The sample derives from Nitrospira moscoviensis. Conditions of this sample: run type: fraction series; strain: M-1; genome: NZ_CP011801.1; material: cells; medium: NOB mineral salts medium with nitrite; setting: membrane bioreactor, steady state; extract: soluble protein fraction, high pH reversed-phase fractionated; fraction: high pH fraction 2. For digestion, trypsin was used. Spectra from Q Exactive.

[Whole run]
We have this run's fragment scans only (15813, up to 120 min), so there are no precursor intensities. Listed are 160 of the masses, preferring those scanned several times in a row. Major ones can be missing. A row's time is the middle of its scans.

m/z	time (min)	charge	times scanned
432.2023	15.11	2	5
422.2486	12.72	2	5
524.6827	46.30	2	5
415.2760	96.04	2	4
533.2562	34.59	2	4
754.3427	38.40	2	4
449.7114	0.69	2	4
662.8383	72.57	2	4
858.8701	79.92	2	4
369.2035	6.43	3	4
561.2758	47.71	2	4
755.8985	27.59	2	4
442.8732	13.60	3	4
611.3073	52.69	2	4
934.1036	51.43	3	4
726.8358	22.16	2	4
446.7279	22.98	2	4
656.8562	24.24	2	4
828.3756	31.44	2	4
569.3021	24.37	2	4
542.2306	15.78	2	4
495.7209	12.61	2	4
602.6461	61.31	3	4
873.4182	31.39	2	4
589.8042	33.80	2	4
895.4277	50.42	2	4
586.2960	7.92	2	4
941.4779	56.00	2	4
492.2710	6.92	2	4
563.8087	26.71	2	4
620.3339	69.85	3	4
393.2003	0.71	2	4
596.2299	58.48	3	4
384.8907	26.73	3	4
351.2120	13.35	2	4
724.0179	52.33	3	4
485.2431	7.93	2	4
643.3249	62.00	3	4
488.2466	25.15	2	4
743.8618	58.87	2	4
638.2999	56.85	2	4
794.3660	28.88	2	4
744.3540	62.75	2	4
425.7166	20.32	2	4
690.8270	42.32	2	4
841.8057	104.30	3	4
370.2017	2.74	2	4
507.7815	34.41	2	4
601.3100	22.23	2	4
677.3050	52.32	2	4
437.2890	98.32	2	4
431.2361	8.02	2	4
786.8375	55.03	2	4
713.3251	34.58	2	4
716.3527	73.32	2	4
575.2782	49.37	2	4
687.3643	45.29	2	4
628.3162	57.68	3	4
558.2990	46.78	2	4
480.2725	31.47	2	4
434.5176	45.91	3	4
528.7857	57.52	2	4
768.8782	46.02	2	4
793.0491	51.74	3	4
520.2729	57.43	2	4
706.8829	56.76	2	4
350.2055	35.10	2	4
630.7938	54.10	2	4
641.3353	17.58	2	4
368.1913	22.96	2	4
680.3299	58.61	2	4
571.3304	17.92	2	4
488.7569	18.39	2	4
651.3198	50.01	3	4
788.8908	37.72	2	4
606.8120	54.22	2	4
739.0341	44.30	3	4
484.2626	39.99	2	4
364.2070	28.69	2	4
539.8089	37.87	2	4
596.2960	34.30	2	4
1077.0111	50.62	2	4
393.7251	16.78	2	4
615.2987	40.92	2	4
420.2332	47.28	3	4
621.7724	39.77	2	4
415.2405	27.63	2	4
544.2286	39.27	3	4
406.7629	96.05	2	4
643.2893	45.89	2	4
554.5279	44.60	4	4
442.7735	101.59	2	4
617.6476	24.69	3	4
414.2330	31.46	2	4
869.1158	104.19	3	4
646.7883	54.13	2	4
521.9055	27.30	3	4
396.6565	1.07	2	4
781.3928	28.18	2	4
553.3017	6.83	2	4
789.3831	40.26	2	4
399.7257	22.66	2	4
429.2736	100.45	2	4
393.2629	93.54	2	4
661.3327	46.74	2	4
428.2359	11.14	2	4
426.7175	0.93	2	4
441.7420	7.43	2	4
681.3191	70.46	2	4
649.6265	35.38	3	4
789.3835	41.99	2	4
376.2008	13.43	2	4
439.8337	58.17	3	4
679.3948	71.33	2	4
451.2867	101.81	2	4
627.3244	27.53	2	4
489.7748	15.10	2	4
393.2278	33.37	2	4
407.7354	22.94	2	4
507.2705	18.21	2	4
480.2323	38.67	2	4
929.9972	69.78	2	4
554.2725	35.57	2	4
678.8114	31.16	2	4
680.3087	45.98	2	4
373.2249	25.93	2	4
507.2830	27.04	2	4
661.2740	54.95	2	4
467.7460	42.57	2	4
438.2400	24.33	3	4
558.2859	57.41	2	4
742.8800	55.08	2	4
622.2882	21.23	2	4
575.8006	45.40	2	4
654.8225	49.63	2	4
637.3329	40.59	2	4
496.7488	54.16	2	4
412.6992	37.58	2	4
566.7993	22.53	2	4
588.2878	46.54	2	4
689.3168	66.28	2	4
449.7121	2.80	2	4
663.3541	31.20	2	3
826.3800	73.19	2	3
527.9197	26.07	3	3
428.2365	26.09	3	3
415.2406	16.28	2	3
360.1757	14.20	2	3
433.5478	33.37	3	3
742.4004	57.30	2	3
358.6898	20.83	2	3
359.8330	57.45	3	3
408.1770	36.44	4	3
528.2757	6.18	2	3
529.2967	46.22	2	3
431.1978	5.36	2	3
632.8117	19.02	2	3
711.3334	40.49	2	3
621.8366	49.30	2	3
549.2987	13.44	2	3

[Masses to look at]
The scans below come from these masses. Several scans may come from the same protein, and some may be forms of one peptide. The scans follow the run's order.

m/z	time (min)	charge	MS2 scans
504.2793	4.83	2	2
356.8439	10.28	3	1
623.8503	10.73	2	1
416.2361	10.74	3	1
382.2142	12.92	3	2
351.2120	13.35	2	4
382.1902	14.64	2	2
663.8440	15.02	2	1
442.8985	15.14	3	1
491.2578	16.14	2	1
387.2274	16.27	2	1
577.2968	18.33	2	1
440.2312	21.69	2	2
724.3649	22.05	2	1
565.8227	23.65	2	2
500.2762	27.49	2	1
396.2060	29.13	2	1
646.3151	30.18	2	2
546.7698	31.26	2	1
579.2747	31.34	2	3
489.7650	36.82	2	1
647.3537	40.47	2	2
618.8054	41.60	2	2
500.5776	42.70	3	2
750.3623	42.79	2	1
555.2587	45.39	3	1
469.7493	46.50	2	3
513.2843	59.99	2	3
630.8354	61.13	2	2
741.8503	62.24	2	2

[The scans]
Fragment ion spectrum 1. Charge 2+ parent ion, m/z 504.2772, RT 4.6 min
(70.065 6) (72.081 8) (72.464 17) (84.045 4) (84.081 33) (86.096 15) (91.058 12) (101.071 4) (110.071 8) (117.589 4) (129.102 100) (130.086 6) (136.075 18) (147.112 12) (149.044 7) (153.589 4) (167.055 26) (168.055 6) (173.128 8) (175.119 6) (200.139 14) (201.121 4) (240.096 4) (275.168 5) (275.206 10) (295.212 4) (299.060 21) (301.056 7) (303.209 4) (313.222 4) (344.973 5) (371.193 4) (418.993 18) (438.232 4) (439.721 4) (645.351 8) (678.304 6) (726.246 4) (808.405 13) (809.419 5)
Marked peaks: 147.112: y1 +K, 275.168: y2 +Q, 438.232: y3 +Y, 808.405: y6 +IQE, 200.139: b2 +AK, 313.222: b3 +I, 129.102: y1-18, 130.086: y1-17, 678.304: y5-17, 295.212: b3-18, 371.193: internal IQE, 84.045: E-18 immonium, 84.081: K-17 immonium, 86.096: L/I immonium, 101.071: Q immonium, 136.075: Y immonium
Top candidate: AKIQEYQK - highly likely
Source protein: Putative Periplasmic chaperone Skp (NITMOv2_1689, A0A0K2GB62)

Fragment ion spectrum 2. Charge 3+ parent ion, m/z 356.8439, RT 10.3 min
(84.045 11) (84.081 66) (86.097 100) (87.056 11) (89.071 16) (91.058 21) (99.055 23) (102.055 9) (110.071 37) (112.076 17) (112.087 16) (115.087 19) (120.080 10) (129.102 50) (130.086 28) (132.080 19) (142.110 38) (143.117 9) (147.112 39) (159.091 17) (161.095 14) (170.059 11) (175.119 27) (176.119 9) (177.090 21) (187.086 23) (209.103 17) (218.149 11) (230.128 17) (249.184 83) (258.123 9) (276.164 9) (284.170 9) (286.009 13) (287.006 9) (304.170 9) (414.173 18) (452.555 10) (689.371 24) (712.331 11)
Marked peaks: 147.112: y1 +K, 284.170: y2 +H, 712.331: y6, 258.123: b2 +AW, 129.102: y1-18, 130.086: y1-17, 230.128: a2, 84.045: E-18 immonium, 84.081: K-17 immonium, 87.056: N immonium, 102.055: E immonium, 110.071: H immonium, 159.091: W immonium
Top candidate: AWVNNEAHK - almost certain
Source protein: Putative Acriflavine resistance protein A (NITMOv2_2411, A0A0K2GCZ0)

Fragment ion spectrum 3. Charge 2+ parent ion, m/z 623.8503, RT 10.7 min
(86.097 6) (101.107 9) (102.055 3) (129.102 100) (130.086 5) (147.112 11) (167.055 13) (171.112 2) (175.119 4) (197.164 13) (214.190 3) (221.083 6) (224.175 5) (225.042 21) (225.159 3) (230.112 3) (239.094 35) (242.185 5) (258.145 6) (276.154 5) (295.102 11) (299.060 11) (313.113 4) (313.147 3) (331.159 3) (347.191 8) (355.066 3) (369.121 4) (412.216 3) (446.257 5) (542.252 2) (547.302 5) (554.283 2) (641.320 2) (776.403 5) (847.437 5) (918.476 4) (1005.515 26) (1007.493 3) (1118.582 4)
Marked peaks: 147.112: y1 +K, 276.154: y2 +E, 347.191: y3 +A, 446.257: y4 +V, 547.302: y5 +T, 776.403: y7 +TQ, 847.437: y8 +A, 918.476: y9 +A, 1005.515: y10 +S, 1118.582: y11 +I, 242.185: b2 +KI, 129.102: y1-18, 130.086: y1-17, 258.145: y2-18, 224.175: b2-18, 225.159: b2-17, 101.107: a1, 214.190: a2, 230.112: internal SAA, 313.147: internal TQT-18, 331.159: internal TQT, 86.097: L/I immonium, 102.055: E immonium
Top candidate: KISAATQTVAEK - almost certain
Source protein: Putative Periplasmic chaperone Skp (NITMOv2_1689, A0A0K2GB62)

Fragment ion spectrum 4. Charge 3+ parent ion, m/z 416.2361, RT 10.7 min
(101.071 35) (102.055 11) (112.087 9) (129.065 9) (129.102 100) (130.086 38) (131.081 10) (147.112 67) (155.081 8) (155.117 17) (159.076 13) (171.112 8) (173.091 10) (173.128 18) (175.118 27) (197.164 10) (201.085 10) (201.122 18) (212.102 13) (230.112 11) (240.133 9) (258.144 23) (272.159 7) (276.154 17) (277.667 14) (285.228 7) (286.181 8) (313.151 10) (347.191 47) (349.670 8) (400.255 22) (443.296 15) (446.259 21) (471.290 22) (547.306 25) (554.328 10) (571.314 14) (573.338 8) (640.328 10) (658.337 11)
The same neutral mass as scan 3, at another charge and at about the same time. The peaks in common include that scan's y1, y2, y3, y4 and y5.
Marked peaks: 147.112: y1 +K, 276.154: y2 +E, 347.191: y3 +A, 446.259: y4 +V, 547.306: y5 +T, 400.255: b4, 471.290: b5 +A, 129.102: y1-18, 130.086: y1-17, 258.144: y2-18, 658.337: y6-17, 554.328: b6-18, 277.667: b6-18^2, 443.296: a5, 131.081: internal SA-28, 155.081: internal AT-18, 159.076: internal SA, 171.112: internal VA, 173.091: internal AT, 173.128: internal IS-28, 201.085: internal AE, 201.122: internal IS, 212.102: internal TQ-18, 230.112: internal TQ, 272.159: internal ISA, 101.071: Q immonium, 102.055: E immonium
Top candidate: KISAATQTVAEK - almost certain
Source protein: Putative Periplasmic chaperone Skp (NITMOv2_1689, A0A0K2GB62)

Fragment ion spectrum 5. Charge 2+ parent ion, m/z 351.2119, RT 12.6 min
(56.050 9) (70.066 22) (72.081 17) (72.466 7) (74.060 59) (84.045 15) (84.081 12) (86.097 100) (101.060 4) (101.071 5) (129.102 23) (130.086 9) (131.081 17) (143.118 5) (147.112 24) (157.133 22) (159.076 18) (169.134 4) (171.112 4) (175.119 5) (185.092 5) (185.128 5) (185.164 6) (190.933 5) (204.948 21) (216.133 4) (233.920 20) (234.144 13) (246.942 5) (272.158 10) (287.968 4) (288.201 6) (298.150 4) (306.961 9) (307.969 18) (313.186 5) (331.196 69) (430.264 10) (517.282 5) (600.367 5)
Marked peaks: 147.112: y1 +K, 234.144: y2 +S, 331.196: y3 +P, 430.264: y4 +V, 600.367: y6 +GL, 159.076: b2 +TG, 272.158: b3 +L, 129.102: y1-18, 130.086: y1-17, 216.133: y2-18, 313.186: y3-18, 74.060: a1, 131.081: a2, 143.118: internal GL-28, 171.112: internal GL, 185.092: internal PS, 70.066: P immonium, 72.081: V immonium, 84.081: K-17 immonium, 86.097: L/I immonium
Top candidate: TGLVPSK - almost certain
Source protein: Tyrosine--tRNA ligase (tyrS, A0A0K2GCB0)

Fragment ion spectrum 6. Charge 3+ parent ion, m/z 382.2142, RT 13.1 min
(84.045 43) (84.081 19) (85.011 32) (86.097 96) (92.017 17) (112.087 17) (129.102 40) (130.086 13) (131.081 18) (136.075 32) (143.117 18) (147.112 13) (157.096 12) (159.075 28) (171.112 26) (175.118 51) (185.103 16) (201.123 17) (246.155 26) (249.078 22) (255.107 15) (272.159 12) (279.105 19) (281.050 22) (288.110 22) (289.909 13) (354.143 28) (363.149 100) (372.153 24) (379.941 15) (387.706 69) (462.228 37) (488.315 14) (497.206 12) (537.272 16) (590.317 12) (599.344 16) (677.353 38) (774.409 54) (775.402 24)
Relative to scan 5, this peptide measures about 443.21 Da heavier. Shared peaks include scan 5's b2 and b3. Shifted by that mass: that scan's y1 to 590.317 (y5 here), y2 to 677.353 (y6 here), y3 to 774.409 (y7 here).
Marked peaks: 175.118: y1 +R, 246.155: y2 +A, 462.228: y4 +SE, 590.317: y5 +K, 677.353: y6 +S, 774.409: y7 +P, 387.706: y7^2, 159.075: b2 +TG, 272.159: b3 +L, 131.081: a2, 84.045: E-18 immonium, 84.081: K-17 immonium, 86.097: L/I immonium, 112.087: R-17 immonium
Top candidate: TGLVPSKSEAR - almost certain
Source protein: Tyrosine--tRNA ligase (tyrS, A0A0K2GCB0)

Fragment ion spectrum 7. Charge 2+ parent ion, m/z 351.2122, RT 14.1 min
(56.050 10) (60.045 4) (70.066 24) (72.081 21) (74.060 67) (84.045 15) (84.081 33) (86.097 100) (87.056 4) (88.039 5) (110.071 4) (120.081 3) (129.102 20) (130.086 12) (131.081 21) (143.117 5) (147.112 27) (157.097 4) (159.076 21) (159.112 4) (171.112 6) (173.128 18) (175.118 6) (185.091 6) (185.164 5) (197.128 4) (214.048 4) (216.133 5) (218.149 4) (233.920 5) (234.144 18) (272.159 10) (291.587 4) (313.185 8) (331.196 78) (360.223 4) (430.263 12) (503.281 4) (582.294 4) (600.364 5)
The same precursor as scan 5. Shared peaks include scan 5's b2, b3, y1, y2, y3, y4 and y6.
Marked peaks: 147.112: y1 +K, 234.144: y2 +S, 331.196: y3 +P, 430.263: y4 +V, 600.364: y6 +GL, 159.076: b2 +TG, 272.159: b3 +L, 129.102: y1-18, 130.086: y1-17, 216.133: y2-18, 313.185: y3-18, 74.060: a1, 131.081: a2, 143.117: internal GL-28, 157.097: internal PS-28, 171.112: internal GL, 185.091: internal PS, 197.128: internal VP, 60.045: S immonium, 70.066: P immonium, 72.081: V immonium, 84.081: K-17 immonium, 86.097: L/I immonium
Top candidate: TGLVPSK - almost certain
Source protein: Tyrosine--tRNA ligase (tyrS, A0A0K2GCB0)

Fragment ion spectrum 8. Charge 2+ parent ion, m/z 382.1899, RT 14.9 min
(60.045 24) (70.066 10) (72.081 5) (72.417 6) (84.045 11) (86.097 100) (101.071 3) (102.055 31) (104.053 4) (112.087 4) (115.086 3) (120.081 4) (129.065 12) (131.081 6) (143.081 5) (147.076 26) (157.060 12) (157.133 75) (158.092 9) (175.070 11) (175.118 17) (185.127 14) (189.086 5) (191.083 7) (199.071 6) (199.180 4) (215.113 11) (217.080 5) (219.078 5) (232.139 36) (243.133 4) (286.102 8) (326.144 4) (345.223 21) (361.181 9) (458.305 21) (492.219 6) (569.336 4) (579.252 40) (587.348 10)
Marked peaks: 175.118: y1 +R, 232.139: y2 +G, 361.181: y3 +E, 492.219: y4 +M, 579.252: y5 +S, 185.127: b2 +AL, 158.092: y1-17, 215.113: y2-17, 157.133: a2, 191.083: internal SM-28, 219.078: internal SM, 60.045: S immonium, 84.045: E-18 immonium, 86.097: L/I immonium, 102.055: E immonium, 104.053: M immonium, 112.087: R-17 immonium
Top candidate: ALSMEGR - almost certain
Source protein: 3-isopropylmalate dehydratase large subunit (leuC, A0A0K2GK01)

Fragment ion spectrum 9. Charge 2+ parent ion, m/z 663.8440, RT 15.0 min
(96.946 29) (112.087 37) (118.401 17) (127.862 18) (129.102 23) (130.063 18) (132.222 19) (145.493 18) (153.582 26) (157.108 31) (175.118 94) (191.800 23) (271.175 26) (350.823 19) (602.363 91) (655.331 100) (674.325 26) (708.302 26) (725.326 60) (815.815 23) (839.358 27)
Marked peaks: 175.118: y1 +R, 602.363: y5, 725.326: b6, 157.108: y1-18, 271.175: y2-17, 708.302: b6-17, 655.331: precursor-17^2, 112.087: R-17 immonium
Top candidate: RQNNPDNVTLR - about even
Source protein: Nucleotidyl transferase AbiEii/AbiGii toxin family protein (NITMOv2_3122, A0A0K2GEZ1), if the peptide is right

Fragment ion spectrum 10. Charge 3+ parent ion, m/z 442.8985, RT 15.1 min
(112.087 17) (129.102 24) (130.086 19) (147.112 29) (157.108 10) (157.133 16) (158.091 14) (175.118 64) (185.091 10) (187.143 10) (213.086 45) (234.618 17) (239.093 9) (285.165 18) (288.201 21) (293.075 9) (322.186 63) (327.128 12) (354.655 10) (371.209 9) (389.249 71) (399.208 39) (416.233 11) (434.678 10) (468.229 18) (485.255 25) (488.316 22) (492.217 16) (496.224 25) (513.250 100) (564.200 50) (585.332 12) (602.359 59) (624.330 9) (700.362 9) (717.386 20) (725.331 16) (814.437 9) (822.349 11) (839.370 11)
Marked peaks: 175.118: y1 +R, 288.201: y2 +L, 389.249: y3 +T, 488.316: y4 +V, 602.359: y5 +N, 717.386: y6 +D, 814.437: y7 +P, 285.165: b2 +RQ, 399.208: b3 +N, 513.250: b4 +N, 725.331: b6 +PD, 839.370: b7 +N, 157.108: y1-18, 158.091: y1-17, 585.332: y5-17, 700.362: y6-17, 496.224: b4-17, 354.655: b6-17^2, 822.349: b7-17, 371.209: a3, 485.255: a4, 185.091: internal PD-28, 213.086: internal PD, 327.128: internal NPD, 112.087: R-17 immonium
Top candidate: RQNNPDNVTLR - almost certain
Source protein: Nucleotidyl transferase AbiEii/AbiGii toxin family protein (NITMOv2_3122, A0A0K2GEZ1)

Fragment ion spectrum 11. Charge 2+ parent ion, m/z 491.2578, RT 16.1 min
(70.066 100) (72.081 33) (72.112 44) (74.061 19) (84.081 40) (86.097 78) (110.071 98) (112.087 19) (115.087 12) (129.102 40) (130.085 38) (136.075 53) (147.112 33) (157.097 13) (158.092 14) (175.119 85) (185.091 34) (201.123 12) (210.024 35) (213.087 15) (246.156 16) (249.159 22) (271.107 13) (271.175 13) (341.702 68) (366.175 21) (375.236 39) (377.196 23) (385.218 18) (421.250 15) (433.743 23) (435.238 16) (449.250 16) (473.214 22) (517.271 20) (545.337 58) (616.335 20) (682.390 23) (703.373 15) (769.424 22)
Marked peaks: 175.119: y1 +R, 375.236: y3 +TV, 545.337: y5 +GL, 682.390: y6 +H, 341.702: y6^2, 769.424: y7 +S, 385.218: y7^2, 433.743: y8^2 +P, 213.087: b2 +DP, 158.092: y1-17, 185.091: a2, 201.123: internal TV, 70.066: P immonium, 72.081: V immonium, 74.061: T immonium, 86.097: L/I immonium, 110.071: H immonium, 112.087: R-17 immonium
Top candidate: DPSHGLTVR - almost certain
Source protein: VWFA domain-containing protein (NITMOv2_4068, A0A0K2GIM2)

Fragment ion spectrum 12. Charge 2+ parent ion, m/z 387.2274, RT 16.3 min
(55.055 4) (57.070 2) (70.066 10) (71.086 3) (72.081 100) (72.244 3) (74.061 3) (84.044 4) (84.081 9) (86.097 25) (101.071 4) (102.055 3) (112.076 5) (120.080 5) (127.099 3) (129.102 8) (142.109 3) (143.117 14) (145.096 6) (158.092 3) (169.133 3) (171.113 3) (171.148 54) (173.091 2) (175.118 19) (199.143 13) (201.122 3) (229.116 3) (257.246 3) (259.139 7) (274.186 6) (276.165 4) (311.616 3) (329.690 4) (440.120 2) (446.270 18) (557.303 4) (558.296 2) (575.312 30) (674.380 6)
Marked peaks: 175.118: y1 +R, 276.165: y2 +T, 446.270: y4 +GL, 575.312: y5 +E, 674.380: y6 +V, 199.143: b2 +VV, 158.092: y1-17, 259.139: y2-17, 557.303: y5-18, 171.148: a2, 143.117: internal GL-28, 171.113: internal GL, 201.122: internal VE-28, 229.116: internal VE, 72.081: V immonium, 74.061: T immonium, 84.044: E-18 immonium, 86.097: L/I immonium, 102.055: E immonium
Top candidate: VVEGLTR - highly likely
Source protein: Putative Acriflavine resistance protein A (NITMOv2_2411, A0A0K2GCZ0)

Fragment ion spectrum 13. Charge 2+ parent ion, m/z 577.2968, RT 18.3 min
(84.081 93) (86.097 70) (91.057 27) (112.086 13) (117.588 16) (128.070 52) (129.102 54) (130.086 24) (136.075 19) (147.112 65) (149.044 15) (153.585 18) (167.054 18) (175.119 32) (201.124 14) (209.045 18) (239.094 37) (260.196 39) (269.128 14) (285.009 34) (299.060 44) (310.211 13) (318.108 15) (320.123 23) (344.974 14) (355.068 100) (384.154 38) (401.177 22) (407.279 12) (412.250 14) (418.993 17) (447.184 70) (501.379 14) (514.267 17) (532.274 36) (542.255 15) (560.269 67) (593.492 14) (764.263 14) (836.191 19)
Marked peaks: no assignments
Top candidate: none found

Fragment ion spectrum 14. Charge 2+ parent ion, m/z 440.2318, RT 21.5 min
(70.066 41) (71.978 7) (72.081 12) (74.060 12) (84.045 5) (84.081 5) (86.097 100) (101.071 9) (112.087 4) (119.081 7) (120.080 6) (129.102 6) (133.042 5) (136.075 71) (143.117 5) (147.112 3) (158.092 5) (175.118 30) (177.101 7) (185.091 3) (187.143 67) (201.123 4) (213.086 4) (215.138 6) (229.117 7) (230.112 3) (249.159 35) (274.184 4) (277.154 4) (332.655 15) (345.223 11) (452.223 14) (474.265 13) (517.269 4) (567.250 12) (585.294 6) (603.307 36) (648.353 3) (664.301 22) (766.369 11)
Marked peaks: 175.118: y1 +R, 274.184: y2 +V, 345.223: y3 +A, 474.265: y4 +E, 603.307: y5 +E, 766.369: y6 +Y, 277.154: b2 +LY, 158.092: y1-17, 585.294: y5-18, 249.159: a2, 72.081: V immonium, 84.045: E-18 immonium, 86.097: L/I immonium, 112.087: R-17 immonium, 136.075: Y immonium
Top candidate: LYEEAVR - almost certain
Source protein: Lipid-A-disaccharide synthase (lpxB, A0A0K2GG48)

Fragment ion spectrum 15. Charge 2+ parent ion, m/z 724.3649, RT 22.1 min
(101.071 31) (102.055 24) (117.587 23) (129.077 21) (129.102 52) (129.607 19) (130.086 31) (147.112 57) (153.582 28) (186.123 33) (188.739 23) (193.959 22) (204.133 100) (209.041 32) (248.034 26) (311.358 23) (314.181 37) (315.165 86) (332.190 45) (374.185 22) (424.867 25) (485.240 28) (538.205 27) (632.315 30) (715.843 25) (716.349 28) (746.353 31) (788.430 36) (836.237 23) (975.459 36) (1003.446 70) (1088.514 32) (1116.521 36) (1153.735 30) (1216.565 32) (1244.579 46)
Marked peaks: 147.112: y1 +K, 204.133: y2 +G, 332.190: y3 +Q, 485.240: b4, 632.315: b5 +F, 746.353: b6 +N, 1003.446: b8 +QE, 1116.521: b9 +L, 1244.579: b10 +Q, 129.102: y1-18, 130.086: y1-17, 186.123: y2-18, 314.181: y3-18, 315.165: y3-17, 975.459: a8, 715.843: precursor-17^2, 101.071: Q immonium, 102.055: E immonium, 716.349: precursor-17^2+i
Top candidate: RAQEFNQELQGK - almost certain
Source protein: Putative Periplasmic chaperone Skp (NITMOv2_1689, A0A0K2GB62)

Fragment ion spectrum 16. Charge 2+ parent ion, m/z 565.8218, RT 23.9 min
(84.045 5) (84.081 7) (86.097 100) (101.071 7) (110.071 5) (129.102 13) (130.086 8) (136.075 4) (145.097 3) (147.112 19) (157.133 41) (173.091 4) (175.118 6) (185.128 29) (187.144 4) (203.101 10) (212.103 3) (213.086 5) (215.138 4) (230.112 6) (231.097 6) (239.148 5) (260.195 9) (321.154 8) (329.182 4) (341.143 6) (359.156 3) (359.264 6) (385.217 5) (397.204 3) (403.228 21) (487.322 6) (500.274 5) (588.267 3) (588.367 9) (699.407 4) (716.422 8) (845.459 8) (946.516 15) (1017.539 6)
Marked peaks: 147.112: y1 +K, 260.195: y2 +I, 359.264: y3 +V, 487.322: y4 +Q, 588.367: y5 +T, 716.422: y6 +Q, 946.516: y8 +TE, 185.128: b2 +IA, 129.102: y1-18, 130.086: y1-17, 500.274: y9-18^2, 397.204: b4-18, 157.133: a2, 145.097: internal AT-28, 173.091: internal AT, 203.101: internal TE-28, 212.103: internal QT-18, 213.086: internal TE-18, 230.112: internal QT, 231.097: internal TE, 329.182: internal TQV, 341.143: internal TEQ-18, 359.156: internal TEQ, 84.045: E-18 immonium, 84.081: K-17 immonium, 86.097: L/I immonium, 101.071: Q immonium
Top candidate: IATEQTQVIK - almost certain
Source protein: ABC transporter related protein (NITMOv2_3508, A0A0K2GG29)

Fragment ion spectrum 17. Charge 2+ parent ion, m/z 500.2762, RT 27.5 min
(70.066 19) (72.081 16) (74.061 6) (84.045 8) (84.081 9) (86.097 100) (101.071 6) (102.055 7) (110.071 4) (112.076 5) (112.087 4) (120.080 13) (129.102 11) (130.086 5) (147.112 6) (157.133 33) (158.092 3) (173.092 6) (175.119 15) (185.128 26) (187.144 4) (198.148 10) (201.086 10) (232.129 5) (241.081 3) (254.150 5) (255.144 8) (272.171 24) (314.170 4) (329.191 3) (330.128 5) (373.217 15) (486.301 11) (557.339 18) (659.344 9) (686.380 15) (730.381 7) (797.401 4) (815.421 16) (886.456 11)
Marked peaks: 175.119: y1 +R, 272.171: y2 +P, 373.217: y3 +T, 486.301: y4 +I, 557.339: y5 +A, 686.380: y6 +E, 815.421: y7 +E, 886.456: y8 +A, 185.128: b2 +LA, 314.170: b3 +E, 158.092: y1-17, 255.144: y2-17, 157.133: a2, 173.092: internal AE-28, 201.086: internal AE, 330.128: internal AEE, 70.066: P immonium, 74.061: T immonium, 84.045: E-18 immonium, 86.097: L/I immonium, 102.055: E immonium, 112.087: R-17 immonium
Top candidate: LAEEAITPR - almost certain
Source protein: VWFA domain-containing protein (NITMOv2_4068, A0A0K2GIM2)

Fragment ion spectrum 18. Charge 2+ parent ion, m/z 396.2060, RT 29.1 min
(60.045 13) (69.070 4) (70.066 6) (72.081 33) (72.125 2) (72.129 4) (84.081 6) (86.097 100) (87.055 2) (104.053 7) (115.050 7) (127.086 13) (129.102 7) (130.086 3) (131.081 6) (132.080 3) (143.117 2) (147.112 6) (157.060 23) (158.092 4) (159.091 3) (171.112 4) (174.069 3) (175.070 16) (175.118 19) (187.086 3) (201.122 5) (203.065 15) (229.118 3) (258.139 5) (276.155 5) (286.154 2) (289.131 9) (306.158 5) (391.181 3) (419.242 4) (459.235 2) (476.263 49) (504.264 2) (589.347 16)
Marked peaks: 175.118: y1 +R, 306.158: y2 +M, 419.242: y3 +L, 476.263: y4 +G, 589.347: y5 +I, 203.065: b2 +SD, 158.092: y1-17, 289.131: y2-17, 459.235: y4-17, 60.045: a1, 175.070: a2, 143.117: internal IG-28, 171.112: internal IG, 201.122: internal DI-28, 229.118: internal DI, 86.097: L/I immonium, 104.053: M immonium
Top candidate: SDIGLMR - almost certain
Source protein: PPM-type phosphatase domain-containing protein (NITMOv2_1451, A0A0K2GAA2)

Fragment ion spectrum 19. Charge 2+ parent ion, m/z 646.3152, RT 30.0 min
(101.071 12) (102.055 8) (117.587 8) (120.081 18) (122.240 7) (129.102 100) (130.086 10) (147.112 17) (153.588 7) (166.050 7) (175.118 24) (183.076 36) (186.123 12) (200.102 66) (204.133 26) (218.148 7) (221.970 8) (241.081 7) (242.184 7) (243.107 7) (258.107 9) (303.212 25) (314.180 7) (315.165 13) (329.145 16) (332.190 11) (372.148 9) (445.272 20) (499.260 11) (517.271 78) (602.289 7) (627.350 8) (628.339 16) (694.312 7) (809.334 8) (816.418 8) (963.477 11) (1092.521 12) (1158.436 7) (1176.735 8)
Compared with scan 15, the neutral mass is about 156.10 Da lighter. Shared peaks include that scan's y1, y2 and y3. Shifted by that mass: that scan's b4 to 329.145 (b3 here).
Marked peaks: 147.112: y1 +K, 204.133: y2 +G, 332.190: y3 +Q, 445.272: y4 +L, 816.418: y7 +NQE, 963.477: y8 +F, 1092.521: y9 +E, 200.102: b2 +AQ, 329.145: b3 +E, 129.102: y1-18, 130.086: y1-17, 186.123: y2-18, 314.180: y3-18, 315.165: y3-17, 602.289: y10-17^2, 183.076: b2-17, 372.148: internal NQE, 101.071: Q immonium, 102.055: E immonium, 120.081: F immonium
Top candidate: AQEFNQELQGK - almost certain
Source protein: Putative Periplasmic chaperone Skp (NITMOv2_1689, A0A0K2GB62)

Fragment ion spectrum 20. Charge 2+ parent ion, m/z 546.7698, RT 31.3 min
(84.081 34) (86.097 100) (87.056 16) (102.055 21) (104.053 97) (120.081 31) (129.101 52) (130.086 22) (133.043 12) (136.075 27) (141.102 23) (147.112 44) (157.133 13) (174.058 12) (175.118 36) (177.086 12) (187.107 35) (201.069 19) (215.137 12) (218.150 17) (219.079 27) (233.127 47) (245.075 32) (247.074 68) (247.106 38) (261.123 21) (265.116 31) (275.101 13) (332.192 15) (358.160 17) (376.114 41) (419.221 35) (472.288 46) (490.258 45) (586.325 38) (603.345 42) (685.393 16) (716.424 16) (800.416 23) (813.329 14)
Marked peaks: 147.112: y1 +K, 218.150: y2 +A, 332.192: y3 +N, 419.221: y4 +S, 490.258: y5 +A, 603.345: y6 +L, 716.424: y7 +L, 247.074: b2 +MD, 376.114: b3 +E, 129.101: y1-18, 130.086: y1-17, 586.325: y6-17, 219.079: a2, 245.075: internal DE, 358.160: internal DEL, 84.081: K-17 immonium, 86.097: L/I immonium, 87.056: N immonium, 102.055: E immonium, 104.053: M immonium
Top candidate: MDELLASNAK with an M+1 precursor - highly likely
Source protein: VWFA domain-containing protein (NITMOv2_4068, A0A0K2GIM2)

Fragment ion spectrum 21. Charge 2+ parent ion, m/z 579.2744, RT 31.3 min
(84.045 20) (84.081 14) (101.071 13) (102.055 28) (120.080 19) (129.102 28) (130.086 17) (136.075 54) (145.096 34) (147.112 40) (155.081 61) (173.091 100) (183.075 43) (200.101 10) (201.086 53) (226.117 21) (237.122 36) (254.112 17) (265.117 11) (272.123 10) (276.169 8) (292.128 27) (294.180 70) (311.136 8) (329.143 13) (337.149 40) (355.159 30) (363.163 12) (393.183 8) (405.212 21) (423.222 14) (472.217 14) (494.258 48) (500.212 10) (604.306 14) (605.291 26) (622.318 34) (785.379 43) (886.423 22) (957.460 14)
Marked peaks: 147.112: y1 +K, 294.180: y2 +F, 423.222: y3 +E, 494.258: y4 +A, 622.318: y5 +Q, 785.379: y6 +Y, 886.423: y7 +T, 957.460: y8 +A, 201.086: b2 +EA, 272.123: b3 +A, 129.102: y1-18, 130.086: y1-17, 276.169: y2-18, 405.212: y3-18, 604.306: y5-18, 605.291: y5-17, 183.075: b2-18, 254.112: b3-18, 355.159: b4-18, 102.055: a1, 173.091: a2, 200.101: internal QA, 237.122: internal TY-28, 265.117: internal TY, 292.128: internal YQ, 311.136: internal QAE-18, 329.143: internal QAE, 363.163: internal YQA, 84.045: E-18 immonium, 84.081: K-17 immonium, 101.071: Q immonium, 120.080: F immonium, 136.075: Y immonium
Top candidate: EAATYQAEFK - almost certain
Source protein: Metallo-beta-lactamase domain-containing protein (NITMOv2_1319, A0A0K2GAX6)

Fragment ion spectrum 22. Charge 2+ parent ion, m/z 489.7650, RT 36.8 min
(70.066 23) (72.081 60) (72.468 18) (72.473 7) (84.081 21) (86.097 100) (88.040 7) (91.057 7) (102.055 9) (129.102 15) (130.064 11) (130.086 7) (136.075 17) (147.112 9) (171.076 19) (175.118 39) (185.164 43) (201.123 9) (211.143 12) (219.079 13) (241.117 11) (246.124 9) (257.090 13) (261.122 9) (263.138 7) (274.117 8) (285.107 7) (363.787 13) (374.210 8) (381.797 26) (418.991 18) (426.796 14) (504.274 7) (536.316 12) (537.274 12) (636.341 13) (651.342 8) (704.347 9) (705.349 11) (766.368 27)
Marked peaks: 175.118: y1 +R, 536.316: y4 +VYV, 651.342: y5 +D, 766.368: y6 +D, 185.164: a2, 263.138: internal VY, 72.081: V immonium, 86.097: L/I immonium, 88.040: D immonium, 136.075: Y immonium
Top candidate: LVDDVYVR - almost certain
Source protein: VWFA domain-containing protein (NITMOv2_4068, A0A0K2GIM2)

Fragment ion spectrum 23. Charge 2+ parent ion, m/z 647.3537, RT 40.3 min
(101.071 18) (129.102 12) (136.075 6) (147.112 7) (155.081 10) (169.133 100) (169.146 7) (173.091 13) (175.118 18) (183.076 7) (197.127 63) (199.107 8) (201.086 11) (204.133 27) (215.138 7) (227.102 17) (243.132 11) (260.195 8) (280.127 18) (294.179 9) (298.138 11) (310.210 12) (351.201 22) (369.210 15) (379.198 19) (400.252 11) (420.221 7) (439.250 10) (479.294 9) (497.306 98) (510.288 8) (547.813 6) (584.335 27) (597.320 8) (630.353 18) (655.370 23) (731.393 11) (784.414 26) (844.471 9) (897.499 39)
Marked peaks: 147.112: y1 +K, 204.133: y2 +G, 400.252: y4 +PV, 497.306: y5 +P, 584.335: y6 +S, 655.370: y7 +A, 784.414: y8 +E, 897.499: y9 +L, 201.086: b2 +EA, 298.138: b3 +P, 510.288: b5 +VL, 129.102: y1-18, 183.076: b2-18, 280.127: b3-18, 379.198: b4-18, 173.091: a2, 169.133: internal PV-28, 197.127: internal PV, 215.138: internal LE-28, 243.132: internal LE, 294.179: internal PPV, 310.210: internal PVL, 351.201: internal PPVG, 439.250: internal PVLE, 597.320: internal PVLEAS
Top candidate: EAPVLEASPPVGK - almost certain
Source protein: Uncharacterized protein (NITMOv2_2532, A0A0K2GDC0)

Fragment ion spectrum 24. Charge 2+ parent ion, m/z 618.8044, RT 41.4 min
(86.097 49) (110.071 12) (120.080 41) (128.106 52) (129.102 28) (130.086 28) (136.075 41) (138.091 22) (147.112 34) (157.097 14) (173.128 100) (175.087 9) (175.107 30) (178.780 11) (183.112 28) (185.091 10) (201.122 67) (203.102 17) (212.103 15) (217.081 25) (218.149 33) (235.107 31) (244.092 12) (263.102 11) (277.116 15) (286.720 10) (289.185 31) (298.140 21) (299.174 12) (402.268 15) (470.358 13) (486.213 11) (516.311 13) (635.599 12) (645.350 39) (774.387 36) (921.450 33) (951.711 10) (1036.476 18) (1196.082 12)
Marked peaks: 147.112: y1 +K, 218.149: y2 +A, 289.185: y3 +A, 402.268: y4 +L, 516.311: y5 +N, 645.350: y6 +E, 774.387: y7 +E, 921.450: y8 +F, 1036.476: y9 +D, 201.122: b2 +VT, 129.102: y1-18, 130.086: y1-17, 183.112: b2-18, 298.140: b3-18, 173.128: a2, 217.081: internal TD, 235.107: internal DF-28, 244.092: internal EN, 263.102: internal DF, 277.116: internal FE, 486.213: internal EENL, 86.097: L/I immonium, 120.080: F immonium
Top candidate: VTDFEENLAAK - almost certain
Source protein: Nucleotidyl transferase AbiEii/AbiGii toxin family protein (NITMOv2_3122, A0A0K2GEZ1)

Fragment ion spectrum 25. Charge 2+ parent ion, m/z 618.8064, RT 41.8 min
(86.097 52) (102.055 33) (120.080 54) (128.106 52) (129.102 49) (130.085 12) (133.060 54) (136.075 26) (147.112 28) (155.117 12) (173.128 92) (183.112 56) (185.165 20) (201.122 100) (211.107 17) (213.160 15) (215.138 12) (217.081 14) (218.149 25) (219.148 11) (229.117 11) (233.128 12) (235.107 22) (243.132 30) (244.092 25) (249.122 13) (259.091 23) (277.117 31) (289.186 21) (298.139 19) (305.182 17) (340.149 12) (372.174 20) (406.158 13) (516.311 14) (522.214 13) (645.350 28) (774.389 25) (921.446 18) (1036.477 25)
Same precursor as scan 24 and at about the same time. Shared peaks include that scan's b2, y1, y2, y3, y5, y6, y7 and y9.
Marked peaks: 147.112: y1 +K, 218.149: y2 +A, 289.186: y3 +A, 516.311: y5 +NL, 645.350: y6 +E, 774.389: y7 +E, 1036.477: y9 +DF, 201.122: b2 +VT, 129.102: y1-18, 130.085: y1-17, 183.112: b2-18, 298.139: b3-18, 173.128: a2, 217.081: internal TD, 244.092: internal EN, 249.122: internal FE-28, 259.091: internal EE, 277.117: internal FE, 406.158: internal FEE, 86.097: L/I immonium, 102.055: E immonium, 120.080: F immonium
Top candidate: VTDFEENLAAK - almost certain
Source protein: Nucleotidyl transferase AbiEii/AbiGii toxin family protein (NITMOv2_3122, A0A0K2GEZ1)

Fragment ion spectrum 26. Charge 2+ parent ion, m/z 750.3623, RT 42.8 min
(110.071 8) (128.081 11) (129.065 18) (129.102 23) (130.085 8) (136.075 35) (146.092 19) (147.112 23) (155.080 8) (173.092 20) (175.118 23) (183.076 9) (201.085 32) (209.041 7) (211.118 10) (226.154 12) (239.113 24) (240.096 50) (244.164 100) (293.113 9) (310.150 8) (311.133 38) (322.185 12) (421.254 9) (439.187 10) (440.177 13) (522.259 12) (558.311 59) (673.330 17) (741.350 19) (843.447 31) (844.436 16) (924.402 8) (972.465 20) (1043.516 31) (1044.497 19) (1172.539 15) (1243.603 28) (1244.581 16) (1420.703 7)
Marked peaks: 175.118: y1 +R, 322.185: y2 +F, 421.254: y3 +V, 558.311: y4 +H, 673.330: y5 +D, 843.447: y7 +GL, 972.465: y8 +E, 1043.516: y9 +A, 522.259: y9^2, 1172.539: y10 +E, 1243.603: y11 +A, 239.113: b2-18, 240.096: b2-17, 310.150: b3-18, 311.133: b3-17, 439.187: b4-18, 440.177: b4-17, 924.402: b9-18, 741.350: precursor-18^2, 173.092: internal AE-28, 183.076: internal AE-18, 201.085: internal AE, 110.071: H immonium
Top candidate: QQAEAEGLDHVFR - almost certain
Source protein: 3-isopropylmalate dehydratase large subunit (leuC, A0A0K2GK01)

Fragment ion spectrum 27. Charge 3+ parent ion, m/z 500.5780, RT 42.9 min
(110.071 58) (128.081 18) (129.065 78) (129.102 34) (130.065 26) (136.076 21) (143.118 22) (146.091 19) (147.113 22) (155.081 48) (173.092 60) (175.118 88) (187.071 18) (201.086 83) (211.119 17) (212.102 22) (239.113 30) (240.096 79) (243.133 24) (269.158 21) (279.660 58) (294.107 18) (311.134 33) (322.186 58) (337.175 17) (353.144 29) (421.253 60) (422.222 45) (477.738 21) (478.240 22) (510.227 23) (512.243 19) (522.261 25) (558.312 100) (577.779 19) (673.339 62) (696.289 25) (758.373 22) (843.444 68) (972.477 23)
The same neutral mass as scan 26, at another charge and at about the same time. Recurring here: that scan's y1, y2, y3, y4, y5, y7, y8 and y9^2.
Marked peaks: 175.118: y1 +R, 322.186: y2 +F, 421.253: y3 +V, 558.312: y4 +H, 279.660: y4^2, 673.339: y5 +D, 337.175: y5^2, 843.444: y7 +GL, 422.222: y7^2, 972.477: y8 +E, 522.261: y9^2 +A, 477.738: y8-18^2, 577.779: y10-18^2, 239.113: b2-18, 240.096: b2-17, 311.134: b3-17, 510.227: b5-18, 696.289: b7-18, 173.092: internal AE-28, 187.071: internal EG, 201.086: internal AE, 110.071: H immonium, 478.240: y8-18^2+i
Top candidate: QQAEAEGLDHVFR - almost certain
Source protein: 3-isopropylmalate dehydratase large subunit (leuC, A0A0K2GK01)

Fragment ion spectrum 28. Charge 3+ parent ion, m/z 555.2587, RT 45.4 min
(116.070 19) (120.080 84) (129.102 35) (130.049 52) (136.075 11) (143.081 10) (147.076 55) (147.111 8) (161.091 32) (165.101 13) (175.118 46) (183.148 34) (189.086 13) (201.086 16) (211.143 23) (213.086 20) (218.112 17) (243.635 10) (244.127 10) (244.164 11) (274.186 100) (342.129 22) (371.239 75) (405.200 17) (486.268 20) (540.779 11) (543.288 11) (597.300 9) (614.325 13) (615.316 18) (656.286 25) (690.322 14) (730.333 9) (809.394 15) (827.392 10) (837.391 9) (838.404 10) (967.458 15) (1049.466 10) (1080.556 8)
Marked peaks: 175.118: y1 +R, 274.186: y2 +V, 486.268: y4 +PD, 243.635: y4^2, 615.316: y5 +E, 730.333: y6 +D, 827.392: y7 +P, 690.322: b5, 837.391: b6 +F, 1049.466: b8 +PD, 597.300: y5-18, 809.394: y7-18, 405.200: y7-18^2, 342.129: internal PDE, 120.080: F immonium
Top candidate: FQEREFPDEPDVR - almost certain
Source protein: Tyrosine--tRNA ligase (tyrS, A0A0K2GCB0)
Looks chimeric with: ADKPEDPATPIIESHAGDPVR (4+, m/z 554.53): 371.239: y3, 543.288: y5, 614.325: y6, 656.286: b6, 967.458: y9

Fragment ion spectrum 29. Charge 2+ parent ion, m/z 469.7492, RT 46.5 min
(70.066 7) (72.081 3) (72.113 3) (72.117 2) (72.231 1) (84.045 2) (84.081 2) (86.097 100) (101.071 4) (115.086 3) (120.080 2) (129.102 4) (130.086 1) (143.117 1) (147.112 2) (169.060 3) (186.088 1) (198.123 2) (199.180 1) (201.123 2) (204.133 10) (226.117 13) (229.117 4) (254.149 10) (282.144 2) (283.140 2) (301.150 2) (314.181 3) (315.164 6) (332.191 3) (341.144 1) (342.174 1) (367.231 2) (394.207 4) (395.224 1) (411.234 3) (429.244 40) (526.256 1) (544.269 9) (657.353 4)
Marked peaks: 147.112: y1 +K, 204.133: y2 +G, 332.191: y3 +Q, 429.244: y4 +P, 544.269: y5 +D, 657.353: y6 +L, 169.060: b2 +[Gln->pyro-Glu]-QG, 282.144: b3 +I, 395.224: b4 +L, 129.102: y1-18, 130.086: y1-17, 314.181: y3-18, 315.164: y3-17, 411.234: y4-18, 526.256: y5-18, 84.045: a1, 254.149: a3, 367.231: a4, 186.088: internal QG, 198.123: internal PQ-28, 201.123: internal LD-28, 226.117: internal PQ, 229.117: internal LD, 283.140: internal PQG, 341.144: internal DPQ, 70.066: P immonium, 84.081: K-17 immonium, 86.097: L/I immonium, 101.071: Q immonium
Top candidate: [Gln->pyro-Glu]-QGILDPQGK - almost certain
Source protein: Phosphoribosylformylglycinamidine synthase subunit PurS (purS, A0A0K2GAV8)

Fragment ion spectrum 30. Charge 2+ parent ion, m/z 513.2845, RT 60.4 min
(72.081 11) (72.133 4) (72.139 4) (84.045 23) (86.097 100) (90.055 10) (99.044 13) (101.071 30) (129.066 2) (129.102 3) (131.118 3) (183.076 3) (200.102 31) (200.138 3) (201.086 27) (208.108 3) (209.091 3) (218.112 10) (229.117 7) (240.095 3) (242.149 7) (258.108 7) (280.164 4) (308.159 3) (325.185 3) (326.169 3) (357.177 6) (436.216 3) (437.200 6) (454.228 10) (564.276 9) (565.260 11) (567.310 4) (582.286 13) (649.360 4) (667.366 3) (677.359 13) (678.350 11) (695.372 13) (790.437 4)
Marked peaks: 90.055: y1 +A, 218.112: y2 +Q, 325.185: b3 +QPV, 454.228: b4 +E, 582.286: b5 +Q, 695.372: b6 +L, 200.102: y2-18, 201.086: y2-17, 208.108: b2-18, 209.091: b2-17, 308.159: b3-17, 436.216: b4-18, 437.200: b4-17, 564.276: b5-18, 565.260: b5-17, 677.359: b6-18, 678.350: b6-17, 790.437: b7-18, 101.071: a1, 229.117: internal VE, 240.095: internal EQ-18, 242.149: internal QL, 258.108: internal EQ, 326.169: internal PVE, 357.177: internal VEQ, 567.310: internal PVEQL, 72.081: V immonium, 84.045: E-18 immonium, 86.097: L/I immonium
Top candidate: QPVEQLLQA - almost certain
Source protein: Metallo-beta-lactamase domain-containing protein (NITMOv2_1319, A0A0K2GAX6)

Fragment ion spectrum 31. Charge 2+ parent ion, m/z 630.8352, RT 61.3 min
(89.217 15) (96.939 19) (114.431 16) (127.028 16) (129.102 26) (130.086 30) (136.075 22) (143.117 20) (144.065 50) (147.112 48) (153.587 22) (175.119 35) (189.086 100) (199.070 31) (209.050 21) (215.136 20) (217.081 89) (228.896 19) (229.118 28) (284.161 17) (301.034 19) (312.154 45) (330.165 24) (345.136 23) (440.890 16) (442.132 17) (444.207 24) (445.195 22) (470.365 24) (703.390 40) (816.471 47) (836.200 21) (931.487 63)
Marked peaks: 147.112: y1 +K, 703.390: y6, 816.471: y7 +L, 217.081: b2 +DT, 330.165: b3 +I, 445.195: b4 +D, 129.102: y1-18, 130.086: y1-17, 199.070: b2-18, 312.154: b3-18, 189.086: a2, 229.118: internal ID, 345.136: internal TDQ, 444.207: internal TDQV
Top candidate: DTIDLTDQVIK - almost certain
Source protein: Putative Periplasmic chaperone Skp (NITMOv2_1689, A0A0K2GB62)

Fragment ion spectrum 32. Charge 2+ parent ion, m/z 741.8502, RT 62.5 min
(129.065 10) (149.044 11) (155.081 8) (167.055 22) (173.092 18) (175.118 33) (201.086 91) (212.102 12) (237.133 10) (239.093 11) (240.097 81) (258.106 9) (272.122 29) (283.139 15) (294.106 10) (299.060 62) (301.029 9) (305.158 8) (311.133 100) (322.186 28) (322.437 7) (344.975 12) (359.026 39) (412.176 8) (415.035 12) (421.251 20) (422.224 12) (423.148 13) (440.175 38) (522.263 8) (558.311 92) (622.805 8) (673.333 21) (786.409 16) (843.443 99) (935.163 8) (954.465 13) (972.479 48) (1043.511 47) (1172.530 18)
Relative to scan 26, the neutral mass is about 17.02 Da lighter. The peaks in common include that scan's y2, y3, y4, y5, y7, y8, y9 and y9^2.
Marked peaks: 175.118: y1 +R, 322.186: y2 +F, 421.251: y3 +V, 558.311: y4 +H, 673.333: y5 +D, 843.443: y7 +GL, 422.224: y7^2, 972.479: y8 +E, 1043.511: y9 +A, 522.263: y9^2, 240.097: b2 +[Gln->pyro-Glu]-QQ, 311.133: b3 +A, 440.175: b4 +E, 305.158: y2-17, 954.465: y8-18, 294.106: b3-17, 423.148: b4-17, 212.102: a2, 283.139: a3, 173.092: internal AE-28, 201.086: internal AE, 237.133: internal HV, 258.106: internal AEG, 272.122: internal AEA
Top candidate: [Gln->pyro-Glu]-QQAEAEGLDHVFR - almost certain
Source protein: 3-isopropylmalate dehydratase large subunit (leuC, A0A0K2GK01)

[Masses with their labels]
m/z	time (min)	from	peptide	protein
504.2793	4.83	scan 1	AKIQEYQK	Putative Periplasmic chaperone Skp (A0A0K2GB62)
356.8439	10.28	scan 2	AWVNNEAHK	Putative Acriflavine resistance protein A (A0A0K2GCZ0)
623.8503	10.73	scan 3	KISAATQTVAEK	Putative Periplasmic chaperone Skp (A0A0K2GB62)
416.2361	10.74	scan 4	KISAATQTVAEK	Putative Periplasmic chaperone Skp (A0A0K2GB62)
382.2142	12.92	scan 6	TGLVPSKSEAR	tyrS
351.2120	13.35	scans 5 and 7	TGLVPSK	tyrS
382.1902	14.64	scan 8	ALSMEGR	leuC
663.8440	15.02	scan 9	RQNNPDNVTLR (uncertain)	Nucleotidyl transferase AbiEii/AbiGii toxin family protein (A0A0K2GEZ1), if the peptide is right
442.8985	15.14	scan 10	RQNNPDNVTLR	Nucleotidyl transferase AbiEii/AbiGii toxin family protein (A0A0K2GEZ1)
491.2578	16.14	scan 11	DPSHGLTVR	VWFA domain-containing protein (A0A0K2GIM2)
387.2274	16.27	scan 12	VVEGLTR	Putative Acriflavine resistance protein A (A0A0K2GCZ0)
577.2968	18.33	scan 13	unassigned	-
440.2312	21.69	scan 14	LYEEAVR	lpxB
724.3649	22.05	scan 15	RAQEFNQELQGK	Putative Periplasmic chaperone Skp (A0A0K2GB62)
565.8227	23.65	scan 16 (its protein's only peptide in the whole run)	IATEQTQVIK	ABC transporter related protein (A0A0K2GG29) (rests on one peptide)
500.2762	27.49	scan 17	LAEEAITPR	VWFA domain-containing protein (A0A0K2GIM2)
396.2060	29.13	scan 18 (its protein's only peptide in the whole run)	SDIGLMR	PPM-type phosphatase domain-containing protein (A0A0K2GAA2) (rests on one peptide)
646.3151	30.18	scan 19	AQEFNQELQGK	Putative Periplasmic chaperone Skp (A0A0K2GB62)
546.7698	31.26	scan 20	MDELLASNAK with an M+1 precursor	VWFA domain-containing protein (A0A0K2GIM2)
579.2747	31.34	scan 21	EAATYQAEFK	Metallo-beta-lactamase domain-containing protein (A0A0K2GAX6)
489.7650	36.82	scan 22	LVDDVYVR	VWFA domain-containing protein (A0A0K2GIM2)
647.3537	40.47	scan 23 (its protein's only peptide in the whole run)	EAPVLEASPPVGK	Uncharacterized protein (A0A0K2GDC0) (rests on one peptide)
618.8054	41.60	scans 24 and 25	VTDFEENLAAK	Nucleotidyl transferase AbiEii/AbiGii toxin family protein (A0A0K2GEZ1)
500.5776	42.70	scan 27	QQAEAEGLDHVFR	leuC
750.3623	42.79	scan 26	QQAEAEGLDHVFR	leuC
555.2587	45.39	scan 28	FQEREFPDEPDVR	tyrS
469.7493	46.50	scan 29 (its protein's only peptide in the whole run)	[Gln->pyro-Glu]-QGILDPQGK	purS (rests on one peptide)
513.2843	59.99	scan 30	QPVEQLLQA	Metallo-beta-lactamase domain-containing protein (A0A0K2GAX6)
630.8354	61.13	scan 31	DTIDLTDQVIK	Putative Periplasmic chaperone Skp (A0A0K2GB62)
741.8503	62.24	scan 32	[Gln->pyro-Glu]-QQAEAEGLDHVFR	leuC

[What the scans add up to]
- Scans 1, 3, 4, 15, 19 and 31: 5 peptides of Putative Periplasmic chaperone Skp (NITMOv2_1689, A0A0K2GB62). These scans cover residues 101-120, 131-142 and 165-175 of its 182 residues.
- Scans 2 and 12: 2 peptides of Putative Acriflavine resistance protein A (NITMOv2_2411, A0A0K2GCZ0). These scans cover residues 296-304 and 366-372 of its 392 residues.
- Scans 5, 6, 7 and 28: 3 peptides of Tyrosine--tRNA ligase (tyrS, A0A0K2GCB0). These scans cover residues 312-324 and 347-357 of its 403 residues.
- Scans 8, 26, 27 and 32: 2 peptides of 3-isopropylmalate dehydratase large subunit (leuC, A0A0K2GK01). These scans cover residues 211-217 and 385-397 of its 467 residues.
- Scans 10, 24 and 25: 2 peptides of Nucleotidyl transferase AbiEii/AbiGii toxin family protein (NITMOv2_3122, A0A0K2GEZ1). These scans cover residues 98-108 and 215-225 of its 262 residues. Scan 9 may belong here too.
- Scans 11, 17, 20 and 22: 4 peptides of VWFA domain-containing protein (NITMOv2_4068, A0A0K2GIM2). These scans cover residues 504-521 and 572-589 of its 1006 residues.
- Scans 21 and 30: 2 peptides of Metallo-beta-lactamase domain-containing protein (NITMOv2_1319, A0A0K2GAX6). These scans cover residues 68-77 and 190-198 of its 198 residues.